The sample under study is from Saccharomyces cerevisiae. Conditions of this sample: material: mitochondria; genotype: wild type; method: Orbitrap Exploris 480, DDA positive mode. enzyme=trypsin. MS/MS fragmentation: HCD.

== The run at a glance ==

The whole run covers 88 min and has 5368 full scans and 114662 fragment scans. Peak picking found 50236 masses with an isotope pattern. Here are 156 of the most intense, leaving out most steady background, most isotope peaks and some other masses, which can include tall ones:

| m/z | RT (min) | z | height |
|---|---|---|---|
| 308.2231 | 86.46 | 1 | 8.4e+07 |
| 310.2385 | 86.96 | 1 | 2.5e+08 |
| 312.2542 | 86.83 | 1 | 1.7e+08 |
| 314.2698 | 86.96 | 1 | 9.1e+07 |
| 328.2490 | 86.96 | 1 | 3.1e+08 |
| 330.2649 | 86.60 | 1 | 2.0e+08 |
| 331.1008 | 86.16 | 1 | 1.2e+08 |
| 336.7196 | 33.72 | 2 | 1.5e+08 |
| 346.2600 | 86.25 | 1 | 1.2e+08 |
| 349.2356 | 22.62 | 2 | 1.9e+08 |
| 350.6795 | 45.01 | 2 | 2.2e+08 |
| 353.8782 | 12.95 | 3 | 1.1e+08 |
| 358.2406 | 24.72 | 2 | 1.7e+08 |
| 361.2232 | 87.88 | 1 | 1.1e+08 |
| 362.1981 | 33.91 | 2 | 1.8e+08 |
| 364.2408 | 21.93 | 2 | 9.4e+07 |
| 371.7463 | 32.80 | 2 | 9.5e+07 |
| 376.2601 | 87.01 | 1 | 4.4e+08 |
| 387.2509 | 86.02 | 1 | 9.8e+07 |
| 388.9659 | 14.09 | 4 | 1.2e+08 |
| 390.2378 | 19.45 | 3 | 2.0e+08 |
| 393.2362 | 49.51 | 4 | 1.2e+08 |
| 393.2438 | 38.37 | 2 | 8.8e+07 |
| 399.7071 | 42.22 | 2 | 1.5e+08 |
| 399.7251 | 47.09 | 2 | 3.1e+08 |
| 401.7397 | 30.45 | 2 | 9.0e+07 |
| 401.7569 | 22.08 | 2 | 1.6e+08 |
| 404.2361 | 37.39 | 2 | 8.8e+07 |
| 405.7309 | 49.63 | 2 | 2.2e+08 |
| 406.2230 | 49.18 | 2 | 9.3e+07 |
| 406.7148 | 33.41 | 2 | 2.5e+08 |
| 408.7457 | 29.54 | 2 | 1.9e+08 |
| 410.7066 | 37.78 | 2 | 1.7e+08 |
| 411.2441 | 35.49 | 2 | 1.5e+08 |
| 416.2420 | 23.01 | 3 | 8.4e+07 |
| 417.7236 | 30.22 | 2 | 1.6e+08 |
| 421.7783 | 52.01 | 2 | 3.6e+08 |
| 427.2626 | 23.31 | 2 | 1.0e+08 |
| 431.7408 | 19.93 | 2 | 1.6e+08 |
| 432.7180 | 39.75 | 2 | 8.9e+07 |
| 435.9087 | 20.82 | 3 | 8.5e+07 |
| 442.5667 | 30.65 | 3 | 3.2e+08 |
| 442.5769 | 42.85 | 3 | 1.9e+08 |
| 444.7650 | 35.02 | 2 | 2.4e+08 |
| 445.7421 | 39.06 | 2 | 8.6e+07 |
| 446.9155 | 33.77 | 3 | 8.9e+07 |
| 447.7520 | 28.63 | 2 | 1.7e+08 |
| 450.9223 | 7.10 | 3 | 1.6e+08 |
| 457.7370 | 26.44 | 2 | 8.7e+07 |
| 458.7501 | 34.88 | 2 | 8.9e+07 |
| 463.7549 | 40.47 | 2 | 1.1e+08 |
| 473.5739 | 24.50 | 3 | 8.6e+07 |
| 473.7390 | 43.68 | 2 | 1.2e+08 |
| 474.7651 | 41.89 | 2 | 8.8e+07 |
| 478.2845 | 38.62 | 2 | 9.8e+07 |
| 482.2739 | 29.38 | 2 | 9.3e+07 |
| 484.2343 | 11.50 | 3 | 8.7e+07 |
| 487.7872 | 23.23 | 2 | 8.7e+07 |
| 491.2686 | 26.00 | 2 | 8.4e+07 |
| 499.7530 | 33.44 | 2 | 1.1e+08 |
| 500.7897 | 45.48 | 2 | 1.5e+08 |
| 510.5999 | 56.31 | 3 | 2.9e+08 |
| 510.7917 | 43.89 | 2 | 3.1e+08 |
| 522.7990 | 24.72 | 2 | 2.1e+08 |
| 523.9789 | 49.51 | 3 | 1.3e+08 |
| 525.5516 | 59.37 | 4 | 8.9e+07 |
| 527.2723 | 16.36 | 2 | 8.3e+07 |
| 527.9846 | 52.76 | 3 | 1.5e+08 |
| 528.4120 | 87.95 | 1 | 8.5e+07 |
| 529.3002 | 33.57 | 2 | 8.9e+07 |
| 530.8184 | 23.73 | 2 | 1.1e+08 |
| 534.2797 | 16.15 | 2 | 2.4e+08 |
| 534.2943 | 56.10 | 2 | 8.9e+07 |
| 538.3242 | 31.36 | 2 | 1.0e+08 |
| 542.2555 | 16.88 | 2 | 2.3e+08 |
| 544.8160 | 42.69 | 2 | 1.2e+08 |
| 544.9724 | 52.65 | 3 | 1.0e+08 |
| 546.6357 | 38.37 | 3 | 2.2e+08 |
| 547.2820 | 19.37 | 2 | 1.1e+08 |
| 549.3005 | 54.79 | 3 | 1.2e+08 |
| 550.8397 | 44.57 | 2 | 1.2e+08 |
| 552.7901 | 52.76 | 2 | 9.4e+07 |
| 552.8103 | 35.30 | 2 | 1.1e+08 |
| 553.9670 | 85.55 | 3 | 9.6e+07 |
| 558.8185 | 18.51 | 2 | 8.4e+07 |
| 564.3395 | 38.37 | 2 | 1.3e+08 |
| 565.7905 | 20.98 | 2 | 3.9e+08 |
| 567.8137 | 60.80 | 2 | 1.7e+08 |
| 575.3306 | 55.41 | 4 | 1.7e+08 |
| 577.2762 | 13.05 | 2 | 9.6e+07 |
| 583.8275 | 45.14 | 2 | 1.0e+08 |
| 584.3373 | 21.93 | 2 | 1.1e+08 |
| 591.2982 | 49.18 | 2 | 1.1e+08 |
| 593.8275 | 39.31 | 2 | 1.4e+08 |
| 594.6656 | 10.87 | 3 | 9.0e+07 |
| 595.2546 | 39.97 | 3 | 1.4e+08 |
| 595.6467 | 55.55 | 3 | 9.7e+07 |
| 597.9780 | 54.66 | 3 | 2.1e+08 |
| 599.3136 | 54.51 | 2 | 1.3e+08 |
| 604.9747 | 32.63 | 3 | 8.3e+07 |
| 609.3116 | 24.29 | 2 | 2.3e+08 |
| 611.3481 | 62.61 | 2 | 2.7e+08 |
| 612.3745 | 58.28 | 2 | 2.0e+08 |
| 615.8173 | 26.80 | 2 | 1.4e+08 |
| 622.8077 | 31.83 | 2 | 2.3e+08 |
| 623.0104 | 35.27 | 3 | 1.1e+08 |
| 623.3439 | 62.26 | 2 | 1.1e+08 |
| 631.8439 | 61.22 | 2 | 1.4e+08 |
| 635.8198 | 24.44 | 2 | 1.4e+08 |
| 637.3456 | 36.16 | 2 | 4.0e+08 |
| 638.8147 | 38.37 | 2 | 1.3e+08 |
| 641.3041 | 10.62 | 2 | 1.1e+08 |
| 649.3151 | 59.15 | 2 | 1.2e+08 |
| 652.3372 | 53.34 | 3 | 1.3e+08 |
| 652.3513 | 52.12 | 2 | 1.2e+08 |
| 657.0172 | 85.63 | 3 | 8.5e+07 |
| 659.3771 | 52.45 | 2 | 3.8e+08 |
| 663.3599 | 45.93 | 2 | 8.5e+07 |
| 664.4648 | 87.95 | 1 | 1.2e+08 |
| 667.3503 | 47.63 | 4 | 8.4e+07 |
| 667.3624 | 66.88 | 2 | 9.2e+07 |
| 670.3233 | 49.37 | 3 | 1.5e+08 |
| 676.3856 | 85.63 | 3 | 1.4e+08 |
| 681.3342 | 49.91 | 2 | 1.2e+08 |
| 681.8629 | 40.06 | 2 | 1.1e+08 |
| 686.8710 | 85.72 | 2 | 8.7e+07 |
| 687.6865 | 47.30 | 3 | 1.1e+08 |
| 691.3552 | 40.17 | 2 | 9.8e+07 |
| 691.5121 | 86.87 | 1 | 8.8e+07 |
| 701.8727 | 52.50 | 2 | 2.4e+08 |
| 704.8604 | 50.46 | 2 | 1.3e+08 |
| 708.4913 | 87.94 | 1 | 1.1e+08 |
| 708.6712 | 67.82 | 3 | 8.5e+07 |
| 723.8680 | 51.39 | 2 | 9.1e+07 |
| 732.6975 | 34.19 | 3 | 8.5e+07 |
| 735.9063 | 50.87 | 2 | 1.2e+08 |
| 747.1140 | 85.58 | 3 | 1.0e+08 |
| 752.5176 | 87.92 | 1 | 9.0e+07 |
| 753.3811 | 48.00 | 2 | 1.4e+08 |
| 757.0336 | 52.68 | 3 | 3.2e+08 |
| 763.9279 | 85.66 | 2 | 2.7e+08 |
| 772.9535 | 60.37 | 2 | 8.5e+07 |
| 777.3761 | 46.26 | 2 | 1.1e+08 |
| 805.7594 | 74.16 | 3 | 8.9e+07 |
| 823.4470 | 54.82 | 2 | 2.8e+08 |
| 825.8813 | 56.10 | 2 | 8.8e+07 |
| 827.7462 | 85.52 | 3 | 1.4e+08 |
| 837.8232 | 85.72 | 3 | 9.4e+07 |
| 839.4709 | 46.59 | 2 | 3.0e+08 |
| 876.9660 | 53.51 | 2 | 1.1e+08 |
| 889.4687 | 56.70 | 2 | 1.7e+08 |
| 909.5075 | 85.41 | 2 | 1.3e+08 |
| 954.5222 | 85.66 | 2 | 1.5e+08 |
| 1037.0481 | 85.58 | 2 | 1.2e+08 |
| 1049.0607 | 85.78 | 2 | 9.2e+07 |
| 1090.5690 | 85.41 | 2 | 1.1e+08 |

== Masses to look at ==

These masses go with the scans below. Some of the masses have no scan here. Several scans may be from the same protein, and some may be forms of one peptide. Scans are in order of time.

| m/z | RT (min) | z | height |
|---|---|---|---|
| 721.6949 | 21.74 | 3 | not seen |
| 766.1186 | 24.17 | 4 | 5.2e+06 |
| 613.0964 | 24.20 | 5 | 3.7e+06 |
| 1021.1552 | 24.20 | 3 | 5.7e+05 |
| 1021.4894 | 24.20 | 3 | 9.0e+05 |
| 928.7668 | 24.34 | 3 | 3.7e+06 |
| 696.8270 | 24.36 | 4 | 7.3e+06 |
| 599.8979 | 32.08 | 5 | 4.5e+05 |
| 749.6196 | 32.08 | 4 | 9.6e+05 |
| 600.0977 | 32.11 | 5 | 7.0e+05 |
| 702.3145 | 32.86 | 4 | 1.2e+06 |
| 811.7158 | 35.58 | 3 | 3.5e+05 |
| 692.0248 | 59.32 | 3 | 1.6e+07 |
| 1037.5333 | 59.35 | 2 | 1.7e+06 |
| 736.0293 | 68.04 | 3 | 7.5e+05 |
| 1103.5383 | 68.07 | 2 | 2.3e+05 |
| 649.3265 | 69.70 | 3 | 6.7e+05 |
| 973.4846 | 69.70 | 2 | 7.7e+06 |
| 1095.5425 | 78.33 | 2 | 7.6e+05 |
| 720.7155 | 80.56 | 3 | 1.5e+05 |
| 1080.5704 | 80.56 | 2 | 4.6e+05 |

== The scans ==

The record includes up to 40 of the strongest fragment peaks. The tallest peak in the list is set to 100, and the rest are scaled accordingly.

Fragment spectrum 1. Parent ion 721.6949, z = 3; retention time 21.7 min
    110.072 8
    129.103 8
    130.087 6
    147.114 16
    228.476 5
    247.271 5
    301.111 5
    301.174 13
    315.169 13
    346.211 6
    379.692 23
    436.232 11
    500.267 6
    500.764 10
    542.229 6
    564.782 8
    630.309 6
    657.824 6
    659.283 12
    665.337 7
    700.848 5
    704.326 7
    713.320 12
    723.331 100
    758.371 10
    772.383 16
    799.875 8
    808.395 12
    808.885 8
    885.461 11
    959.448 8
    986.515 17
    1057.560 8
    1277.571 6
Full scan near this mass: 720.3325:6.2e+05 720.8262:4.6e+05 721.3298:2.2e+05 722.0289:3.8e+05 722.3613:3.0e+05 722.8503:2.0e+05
Peak identities:
- y1, 147.114
- b5^2, 315.169
- b6, 758.371
- b6^2, 379.692
- b7^2, 436.232
- b8^2, 500.267
- b9^2, 564.782
- b12^2, 700.848
- y1-H2O, 129.103
- y1-NH3, 130.087
- imm(H), 110.072
Candidate: HRTPHEIQEANSVDMSALK (90%)
Protein: Cytochrome b-c1 complex subunit Rieske, mitochondrial (RIP1, P08067)

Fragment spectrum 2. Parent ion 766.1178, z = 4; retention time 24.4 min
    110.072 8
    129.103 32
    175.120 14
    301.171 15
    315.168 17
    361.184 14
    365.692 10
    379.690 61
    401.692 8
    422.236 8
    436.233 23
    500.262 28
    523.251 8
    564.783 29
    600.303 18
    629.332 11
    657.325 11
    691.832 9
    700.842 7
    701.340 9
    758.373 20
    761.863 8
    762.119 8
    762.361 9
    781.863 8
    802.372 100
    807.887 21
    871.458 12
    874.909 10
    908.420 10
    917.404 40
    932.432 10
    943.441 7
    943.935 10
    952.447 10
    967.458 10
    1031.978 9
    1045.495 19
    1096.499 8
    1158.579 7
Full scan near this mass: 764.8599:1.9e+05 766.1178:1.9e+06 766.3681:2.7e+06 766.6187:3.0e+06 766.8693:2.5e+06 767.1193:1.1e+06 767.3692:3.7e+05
Against scan 1, the neutral mass is about 898.38 Da heavier. Recurring here: scan 1's b5^2, b6, b6^2, b7^2, b8^2, b9^2 and b12^2. Shifted by that mass: scan 1's y1 to 1045.495 (y9 here).
Peak identities:
- y1, 175.120
- y3, 361.184
- y7, 802.372
- y7^2, 401.692
- y8, 917.404
- y9, 1045.495
- y9^2, 523.251
- y10, 1158.579
- y14^2, 781.863
- y16^2, 874.909
- y18^2, 967.458
- y19^2, 1031.978
- b5, 629.332
- b5^2, 315.168
- b6, 758.373
- b6^2, 379.690
- b7, 871.458
- b7^2, 436.233
- b8^2, 500.262
- b9^2, 564.783
- b10^2, 600.303
- b11^2, 657.325
- b12^2, 700.842
- b14^2, 807.887
- b17^2, 952.447
- b12-H2O^2, 691.832
- b16-NH3^2, 908.420
- b17-H2O^2, 943.441
- b17-NH3^2, 943.935
- p-NH3^4, 761.863
- imm(H), 110.072
- b12^2 isotope, 701.340
- p-NH3^4 isotope, 762.119
Candidate: HRTPHEIQEANSVDMSALKDPQTDADR (99%)
Protein: Cytochrome b-c1 complex subunit Rieske, mitochondrial (RIP1, P08067)

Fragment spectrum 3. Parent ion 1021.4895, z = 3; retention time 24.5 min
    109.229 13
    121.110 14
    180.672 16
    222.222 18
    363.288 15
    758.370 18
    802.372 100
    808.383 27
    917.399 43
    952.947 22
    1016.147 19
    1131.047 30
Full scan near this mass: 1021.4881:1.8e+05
Compared with scan 2, this peptide measures about 1.00 Da heavier. Recurring here: scan 2's b6, y7 and y8. Shifted by that mass, divided by the ion's charge: scan 2's b14^2 to 808.383, b17^2 to 952.947.
Peak identities:
- y7, 802.372
- y8, 917.399
- b6, 758.370
- b14^2, 808.383
- b17^2, 952.947
- b20^2, 1131.047
Candidate: HRTPHEIQEAN[Deamidated]SVDMSALKDPQTDADR (50%); else HRTPHEIQ[Deamidated]EANSVDMSALKDPQTDADR (5%)
The peaks do not settle the modification site.
Protein: Cytochrome b-c1 complex subunit Rieske, mitochondrial (RIP1, P08067), if the peptide is right

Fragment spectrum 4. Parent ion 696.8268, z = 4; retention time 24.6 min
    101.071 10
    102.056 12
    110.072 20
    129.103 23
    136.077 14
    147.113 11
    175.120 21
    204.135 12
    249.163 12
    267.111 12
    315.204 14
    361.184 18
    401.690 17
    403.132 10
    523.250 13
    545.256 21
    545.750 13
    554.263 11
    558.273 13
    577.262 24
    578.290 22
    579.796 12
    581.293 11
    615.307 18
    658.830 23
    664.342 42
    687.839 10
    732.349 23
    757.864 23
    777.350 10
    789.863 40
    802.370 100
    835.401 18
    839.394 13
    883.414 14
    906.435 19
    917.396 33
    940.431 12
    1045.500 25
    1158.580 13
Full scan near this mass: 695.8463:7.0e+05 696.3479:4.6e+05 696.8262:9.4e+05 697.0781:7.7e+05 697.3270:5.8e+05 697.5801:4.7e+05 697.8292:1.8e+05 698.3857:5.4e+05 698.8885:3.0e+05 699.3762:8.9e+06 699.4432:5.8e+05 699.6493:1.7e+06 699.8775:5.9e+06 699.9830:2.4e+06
Compared with scan 2, the neutral mass is about 277.16 Da lighter. Shared peaks include scan 2's y1, y3, y7, y7^2, y8, y9, y9^2 and y10.
Peak identities:
- y1, 175.120
- y3, 361.184
- y5, 577.262
- y7, 802.370
- y7^2, 401.690
- y8, 917.396
- y9, 1045.500
- y9^2, 523.250
- y10, 1158.580
- y10^2, 579.796
- y11^2, 615.307
- y12^2, 658.830
- y13^2, 732.349
- y14^2, 789.863
- y15^2, 839.394
- b5, 578.290
- b7, 835.401
- b8, 906.435
- b10^2, 554.263
- y14-CH4SO^2, 757.864
- b10-H2O^2, 545.256
- b10-NH3^2, 545.750
- int HE, 267.111
- imm(Q), 101.071
- imm(E), 102.056
- imm(H), 110.072
Candidate: TPHEIQEANSVDM[Oxidation]SALKDPQTDADR (99%)
Protein: Cytochrome b-c1 complex subunit Rieske, mitochondrial (RIP1, P08067)

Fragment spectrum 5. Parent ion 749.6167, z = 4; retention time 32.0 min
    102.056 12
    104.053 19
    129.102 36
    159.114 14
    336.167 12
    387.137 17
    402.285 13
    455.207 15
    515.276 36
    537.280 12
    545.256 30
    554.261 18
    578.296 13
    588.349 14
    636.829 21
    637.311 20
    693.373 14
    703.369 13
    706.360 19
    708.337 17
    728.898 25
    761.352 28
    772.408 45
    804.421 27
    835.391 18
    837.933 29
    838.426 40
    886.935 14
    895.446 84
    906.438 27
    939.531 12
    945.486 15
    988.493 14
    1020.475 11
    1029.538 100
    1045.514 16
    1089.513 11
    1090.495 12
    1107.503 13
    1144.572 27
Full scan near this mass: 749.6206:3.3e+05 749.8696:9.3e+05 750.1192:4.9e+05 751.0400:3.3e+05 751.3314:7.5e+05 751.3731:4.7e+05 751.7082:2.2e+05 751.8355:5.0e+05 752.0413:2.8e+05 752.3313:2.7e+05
Compared with scan 4, this peptide measures about 211.16 Da heavier. The peaks in common include scan 4's b5, b7, b8 and b10^2. Moved by the same mass, divided by the ion's charge: that scan's y13^2 to 837.933 (y15^2 here), y14^2 to 895.446 (y16^2 here).
Peak identities:
- y3, 402.285
- y5, 588.349
- y6, 703.369
- y7, 804.421
- y9, 1029.538
- y9^2, 515.276
- y10, 1144.572
- y11^2, 636.829
- y12^2, 693.373
- y13^2, 728.898
- y14^2, 772.408
- y15^2, 837.933
- y16^2, 895.446
- y18^2, 988.493
- y19^2, 1045.514
- b3, 336.167
- b5, 578.296
- b6, 706.360
- b7, 835.391
- b8, 906.438
- b9, 1020.475
- b10, 1107.503
- b10^2, 554.261
- y1-H2O, 129.102
- y16-NH3^2, 886.935
- b10-H2O, 1089.513
- b10-NH3, 1090.495
- b10-H2O^2, 545.256
- imm(E), 102.056
- imm(M), 104.053
Candidate: TPHEIQEANSVDMSALKDPQTDADRVK (99%)
Protein: Cytochrome b-c1 complex subunit Rieske, mitochondrial (RIP1, P08067)

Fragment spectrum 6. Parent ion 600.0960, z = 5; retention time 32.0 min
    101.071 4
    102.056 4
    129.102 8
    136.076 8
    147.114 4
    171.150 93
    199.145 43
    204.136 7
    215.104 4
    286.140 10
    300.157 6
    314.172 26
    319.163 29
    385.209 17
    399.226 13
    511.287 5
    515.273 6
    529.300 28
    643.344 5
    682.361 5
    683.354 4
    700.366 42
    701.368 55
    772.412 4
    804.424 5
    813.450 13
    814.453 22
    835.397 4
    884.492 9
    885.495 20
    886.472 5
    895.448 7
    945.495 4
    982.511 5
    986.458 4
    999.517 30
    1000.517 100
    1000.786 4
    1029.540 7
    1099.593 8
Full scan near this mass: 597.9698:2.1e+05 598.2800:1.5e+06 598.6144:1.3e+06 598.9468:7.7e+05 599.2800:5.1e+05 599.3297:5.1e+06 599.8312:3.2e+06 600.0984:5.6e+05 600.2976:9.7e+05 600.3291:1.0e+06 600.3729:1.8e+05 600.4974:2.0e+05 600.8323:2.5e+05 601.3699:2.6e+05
Peak identities:
- y1, 147.114
- y7, 804.424
- y9, 1029.540
- y9^2, 515.273
- y14^2, 772.412
- y16^2, 895.448
- b7, 835.397
- y1-H2O, 129.102
- imm(Q), 101.071
- imm(E), 102.056
Candidate: TPHEIQEANSVDMSALKDPQTDADRVK selected as M+1 (45%); else TPHEIQEAN[Deamidated]SVDMSALKDPQTDADRVK (15%)
Deamidation and a 13C precursor both add about 1 Da.
Protein: Cytochrome b-c1 complex subunit Rieske, mitochondrial (RIP1, P08067), if the peptide is right

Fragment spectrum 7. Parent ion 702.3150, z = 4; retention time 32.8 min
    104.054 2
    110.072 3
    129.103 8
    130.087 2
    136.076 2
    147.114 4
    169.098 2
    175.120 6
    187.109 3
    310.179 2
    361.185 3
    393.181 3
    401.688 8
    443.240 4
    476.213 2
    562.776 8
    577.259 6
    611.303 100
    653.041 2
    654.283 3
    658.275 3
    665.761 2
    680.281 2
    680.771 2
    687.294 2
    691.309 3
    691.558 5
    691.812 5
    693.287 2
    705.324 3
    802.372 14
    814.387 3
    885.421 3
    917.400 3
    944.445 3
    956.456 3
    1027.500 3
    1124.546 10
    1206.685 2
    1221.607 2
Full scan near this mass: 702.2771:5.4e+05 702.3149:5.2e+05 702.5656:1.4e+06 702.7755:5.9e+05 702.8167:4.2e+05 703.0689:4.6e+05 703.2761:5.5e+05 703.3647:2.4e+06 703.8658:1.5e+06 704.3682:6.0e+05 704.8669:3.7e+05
Peak identities:
- y1, 175.120
- y3, 361.185
- y4, 476.213
- y5, 577.259
- y6, 705.324
- y7, 802.372
- y7^2, 401.688
- y8, 917.400
- b12^2, 680.281
- y7-NH3^2, 393.181
- imm(M), 104.054
- imm(H), 110.072
Candidate: TPHEIQEANSVDMSALKDPQTDADR with a potassium ion in place of a proton (+37.956 Da) (unlocalised) (40%)
Protein: Cytochrome b-c1 complex subunit Rieske, mitochondrial (RIP1, P08067), if the peptide is right

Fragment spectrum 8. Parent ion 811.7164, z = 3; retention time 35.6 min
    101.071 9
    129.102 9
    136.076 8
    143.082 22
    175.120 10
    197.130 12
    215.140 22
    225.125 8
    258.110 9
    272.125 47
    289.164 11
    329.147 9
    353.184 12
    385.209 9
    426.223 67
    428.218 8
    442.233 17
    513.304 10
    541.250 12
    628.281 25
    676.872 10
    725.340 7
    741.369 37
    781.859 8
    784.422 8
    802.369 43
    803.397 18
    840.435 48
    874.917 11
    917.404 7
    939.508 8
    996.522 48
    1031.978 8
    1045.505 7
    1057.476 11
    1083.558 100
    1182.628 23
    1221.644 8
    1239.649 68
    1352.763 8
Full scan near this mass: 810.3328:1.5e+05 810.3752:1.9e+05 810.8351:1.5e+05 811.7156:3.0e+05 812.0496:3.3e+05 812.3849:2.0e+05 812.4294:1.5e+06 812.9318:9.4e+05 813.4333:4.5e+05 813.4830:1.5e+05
Against scan 2, the neutral mass is about 628.31 Da lighter. The peaks in common include that scan's y1, y7, y8, y9, y14^2, y16^2 and y19^2.
Peak identities:
- y1, 175.120
- y7, 802.369
- y8, 917.404
- y9, 1045.505
- y14^2, 781.859
- y16^2, 874.917
- y19^2, 1031.978
- b2-H2O, 225.125
- b3-H2O, 353.184
- a2, 215.140
- imm(Q), 101.071
Candidate: EIQEANSVDMSALKDPQTDADR (90%)
Protein: Cytochrome b-c1 complex subunit Rieske, mitochondrial (RIP1, P08067)

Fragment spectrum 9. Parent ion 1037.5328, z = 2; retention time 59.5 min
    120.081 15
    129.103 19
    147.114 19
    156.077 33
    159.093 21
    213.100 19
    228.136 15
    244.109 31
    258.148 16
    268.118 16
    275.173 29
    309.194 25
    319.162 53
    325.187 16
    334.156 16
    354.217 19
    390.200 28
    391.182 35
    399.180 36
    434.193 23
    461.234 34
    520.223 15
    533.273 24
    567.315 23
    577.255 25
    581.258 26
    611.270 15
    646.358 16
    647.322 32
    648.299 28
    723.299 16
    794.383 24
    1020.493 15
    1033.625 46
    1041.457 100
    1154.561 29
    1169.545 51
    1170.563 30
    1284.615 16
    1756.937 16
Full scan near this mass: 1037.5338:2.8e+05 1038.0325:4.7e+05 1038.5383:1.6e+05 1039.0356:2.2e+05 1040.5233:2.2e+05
Peak identities:
- y1, 147.114
- y3, 319.162
- y4, 434.193
- y5, 581.258
- y9, 1041.457
- y10, 1154.561
- b4, 354.217
- b10, 1033.625
- y1-H2O, 129.103
- int PLN, 325.187
- int PLNLE, 567.315
- int PAYEFD, 723.299
- imm(F), 120.081
Candidate: KGPAPLNLEIPAYEFDGDK (90%)
Protein: Cytochrome b-c1 complex subunit Rieske, mitochondrial (RIP1, P08067)

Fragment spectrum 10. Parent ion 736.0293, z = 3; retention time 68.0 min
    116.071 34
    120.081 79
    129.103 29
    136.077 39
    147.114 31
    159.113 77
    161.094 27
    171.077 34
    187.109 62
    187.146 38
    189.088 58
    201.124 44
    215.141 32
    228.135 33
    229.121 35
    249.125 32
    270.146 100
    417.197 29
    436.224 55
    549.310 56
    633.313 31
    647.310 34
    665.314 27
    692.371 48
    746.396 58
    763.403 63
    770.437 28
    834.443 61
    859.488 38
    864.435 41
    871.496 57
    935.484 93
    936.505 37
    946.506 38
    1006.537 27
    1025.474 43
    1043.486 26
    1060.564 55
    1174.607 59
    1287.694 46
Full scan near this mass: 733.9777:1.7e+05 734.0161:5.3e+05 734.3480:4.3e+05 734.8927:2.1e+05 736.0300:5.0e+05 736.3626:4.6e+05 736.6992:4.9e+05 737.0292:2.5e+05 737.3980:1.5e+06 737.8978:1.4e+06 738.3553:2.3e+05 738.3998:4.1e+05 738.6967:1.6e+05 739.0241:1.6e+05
Peak identities:
- y1, 147.114
- y4, 436.224
- y5, 549.310
- y7, 763.403
- y8, 834.443
- y9, 935.484
- y10, 1006.537
- b2, 189.088
- b4, 417.197
- b6, 665.314
- y1-H2O, 129.103
- y2-NH3, 201.124
- y9-CH4SO, 871.496
- b2-H2O, 171.077
- b3-H2O, 270.146
- b6-H2O, 647.310
- a2, 161.094
- int VE, 229.121
- int TF, 249.125
- imm(F), 120.081
Candidate: STVETFISSM[Oxidation]TATADVLAM[Oxidation]AK (99%)
Protein: Cytochrome b-c1 complex subunit Rieske, mitochondrial (RIP1, P08067)

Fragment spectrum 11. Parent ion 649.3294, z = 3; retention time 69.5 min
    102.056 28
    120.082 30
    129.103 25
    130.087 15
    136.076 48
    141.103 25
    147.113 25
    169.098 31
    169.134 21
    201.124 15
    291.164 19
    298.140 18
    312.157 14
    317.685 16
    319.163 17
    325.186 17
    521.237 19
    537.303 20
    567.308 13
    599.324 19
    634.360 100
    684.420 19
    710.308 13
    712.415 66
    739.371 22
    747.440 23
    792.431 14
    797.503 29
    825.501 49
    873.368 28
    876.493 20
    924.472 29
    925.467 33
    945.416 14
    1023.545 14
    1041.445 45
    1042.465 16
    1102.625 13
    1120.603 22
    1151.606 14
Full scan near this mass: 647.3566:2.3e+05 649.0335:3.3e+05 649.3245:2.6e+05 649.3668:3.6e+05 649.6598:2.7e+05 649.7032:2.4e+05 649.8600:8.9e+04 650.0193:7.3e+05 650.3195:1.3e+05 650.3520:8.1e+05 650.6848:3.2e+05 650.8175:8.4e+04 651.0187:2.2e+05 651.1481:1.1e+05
Against scan 9, the neutral mass is about 128.08 Da lighter. Recurring here: scan 9's y1, y3 and y9.
Peak identities:
- y1, 147.113
- y3, 319.163
- y6, 710.308
- y7, 873.368
- y9, 1041.445
- y9^2, 521.237
- b8, 792.431
- y1-H2O, 129.103
- y1-NH3, 130.087
- int PLN, 325.186
- imm(E), 102.056
- imm(F), 120.082
- imm(Y), 136.076
Candidate: GPAPLNLEIPAYEFDGDK (90%)
Protein: Cytochrome b-c1 complex subunit Rieske, mitochondrial (RIP1, P08067)
Another precursor seems to contribute: RQNISLLPVDTLFATEK [z=3] - b6 712.415, b7 825.501, y8 924.472, y9 1023.545, y10 1120.603

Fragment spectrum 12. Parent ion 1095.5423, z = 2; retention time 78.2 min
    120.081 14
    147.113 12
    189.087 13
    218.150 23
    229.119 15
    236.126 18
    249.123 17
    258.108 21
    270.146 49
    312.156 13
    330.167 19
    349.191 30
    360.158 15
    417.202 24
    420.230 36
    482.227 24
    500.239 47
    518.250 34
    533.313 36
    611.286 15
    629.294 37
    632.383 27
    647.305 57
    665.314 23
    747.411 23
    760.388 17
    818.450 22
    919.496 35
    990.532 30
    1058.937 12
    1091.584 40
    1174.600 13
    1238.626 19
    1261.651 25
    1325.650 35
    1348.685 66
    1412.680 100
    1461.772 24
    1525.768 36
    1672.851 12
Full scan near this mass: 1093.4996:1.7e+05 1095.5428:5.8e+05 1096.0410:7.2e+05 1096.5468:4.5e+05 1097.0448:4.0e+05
Relative to scan 10, the neutral mass is about 16.00 Da lighter. Recurring here: that scan's b2, b4, b6 and y1. Moved by the same mass: that scan's y4 to 420.230, y5 to 533.313, y7 to 747.411, y8 to 818.450, y9 to 919.496.
Peak identities:
- y1, 147.113
- y2, 218.150
- y3, 349.191
- y4, 420.230
- y5, 533.313
- y6, 632.383
- y7, 747.411
- y8, 818.450
- y9, 919.496
- y10, 990.532
- y11, 1091.584
- y12, 1238.626
- y13, 1325.650
- y14, 1412.680
- y15, 1525.768
- y16, 1672.851
- b2, 189.087
- b4, 417.202
- b5, 518.250
- b6, 665.314
- y13-CH4SO, 1261.651
- y14-CH4SO, 1348.685
- y15-CH4SO, 1461.772
- b3-H2O, 270.146
- b5-H2O, 500.239
- b6-H2O, 647.305
- b7-H2O, 760.388
- int VE, 229.119
- int TF, 249.123
- int TVE-H2O, 312.156
- int TVE, 330.167
- imm(F), 120.081
Candidate: STVETFISSM[Oxidation]TATADVLAMAK (99%)
Protein: Cytochrome b-c1 complex subunit Rieske, mitochondrial (RIP1, P08067)

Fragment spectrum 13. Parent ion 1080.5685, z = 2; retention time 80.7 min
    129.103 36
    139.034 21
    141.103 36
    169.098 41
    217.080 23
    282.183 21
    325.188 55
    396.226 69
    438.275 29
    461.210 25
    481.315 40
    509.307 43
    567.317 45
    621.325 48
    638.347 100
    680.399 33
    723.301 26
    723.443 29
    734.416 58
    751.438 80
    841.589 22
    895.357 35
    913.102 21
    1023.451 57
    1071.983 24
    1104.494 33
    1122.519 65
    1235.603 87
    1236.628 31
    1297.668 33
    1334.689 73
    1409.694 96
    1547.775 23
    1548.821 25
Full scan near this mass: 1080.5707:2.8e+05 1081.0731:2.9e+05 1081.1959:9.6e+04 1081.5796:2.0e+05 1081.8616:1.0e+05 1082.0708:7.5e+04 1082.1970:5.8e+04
Peak identities:
- y13, 1409.694
- b2, 169.098
- b3, 282.183
- b4, 396.226
- b5, 509.307
- b6, 638.347
- b7, 751.438
- b6-NH3, 621.325
- b7-NH3, 734.416
- a2, 141.103
- a5, 481.315
- a7, 723.443
- int PLN, 325.188
- int PLNL, 438.275
- int PLNLE, 567.317
- int PLNLEI, 680.399
- int PAYEFD, 723.301
Candidate: APLNLEIPAYEFDGDKVIVG (90%)
Protein: Cytochrome b-c1 complex subunit Rieske, mitochondrial (RIP1, P08067)

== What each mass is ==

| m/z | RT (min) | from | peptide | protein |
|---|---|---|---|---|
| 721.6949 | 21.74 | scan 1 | HRTPHEIQEANSVDMSALK | RIP1 |
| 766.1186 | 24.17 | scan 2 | HRTPHEIQEANSVDMSALKDPQTDADR | RIP1 |
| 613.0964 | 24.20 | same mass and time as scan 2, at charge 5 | HRTPHEIQEANSVDMSALKDPQTDADR | RIP1 |
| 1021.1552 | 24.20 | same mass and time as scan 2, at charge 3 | HRTPHEIQEANSVDMSALKDPQTDADR | RIP1 |
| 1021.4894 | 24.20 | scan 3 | HRTPHEIQEAN[Deamidated]SVDMSALKDPQTDADR (uncertain) | RIP1, if the peptide is right |
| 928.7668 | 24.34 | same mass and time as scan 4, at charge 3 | TPHEIQEANSVDM[Oxidation]SALKDPQTDADR | RIP1 |
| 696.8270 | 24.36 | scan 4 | TPHEIQEANSVDM[Oxidation]SALKDPQTDADR | RIP1 |
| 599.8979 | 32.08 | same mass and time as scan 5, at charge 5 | TPHEIQEANSVDMSALKDPQTDADRVK | RIP1 |
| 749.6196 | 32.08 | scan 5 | TPHEIQEANSVDMSALKDPQTDADRVK | RIP1 |
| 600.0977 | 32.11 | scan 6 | TPHEIQEANSVDMSALKDPQTDADRVK selected as M+1 (only a guess) | RIP1, if the peptide is right |
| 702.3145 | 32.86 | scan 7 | TPHEIQEANSVDMSALKDPQTDADR with a potassium ion in place of a proton (+37.956 Da); the site is not settled (only a guess) | RIP1, if the peptide is right |
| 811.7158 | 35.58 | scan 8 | EIQEANSVDMSALKDPQTDADR | RIP1 |
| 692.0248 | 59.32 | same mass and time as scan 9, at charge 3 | KGPAPLNLEIPAYEFDGDK | RIP1 |
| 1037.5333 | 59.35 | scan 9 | KGPAPLNLEIPAYEFDGDK | RIP1 |
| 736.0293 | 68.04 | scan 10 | STVETFISSM[Oxidation]TATADVLAM[Oxidation]AK | RIP1 |
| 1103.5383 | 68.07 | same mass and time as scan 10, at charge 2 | STVETFISSM[Oxidation]TATADVLAM[Oxidation]AK | RIP1 |
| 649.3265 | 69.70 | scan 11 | GPAPLNLEIPAYEFDGDK | RIP1 |
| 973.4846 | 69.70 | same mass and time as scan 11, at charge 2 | GPAPLNLEIPAYEFDGDK | RIP1 |
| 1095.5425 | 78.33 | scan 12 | STVETFISSM[Oxidation]TATADVLAMAK | RIP1 |
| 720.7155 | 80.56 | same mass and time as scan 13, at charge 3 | APLNLEIPAYEFDGDKVIVG | RIP1 |
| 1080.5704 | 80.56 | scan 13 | APLNLEIPAYEFDGDKVIVG | RIP1 |

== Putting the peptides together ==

- Scans 1, 2, 4, 5, 8, 9, 10, 11, 12 and 13: 9 peptides of Cytochrome b-c1 complex subunit Rieske, mitochondrial (RIP1, P08067). These scans cover residues 73-93, 120-148 and 193-215 of its 215 residues. Scans 3, 6 and 7 may belong here too.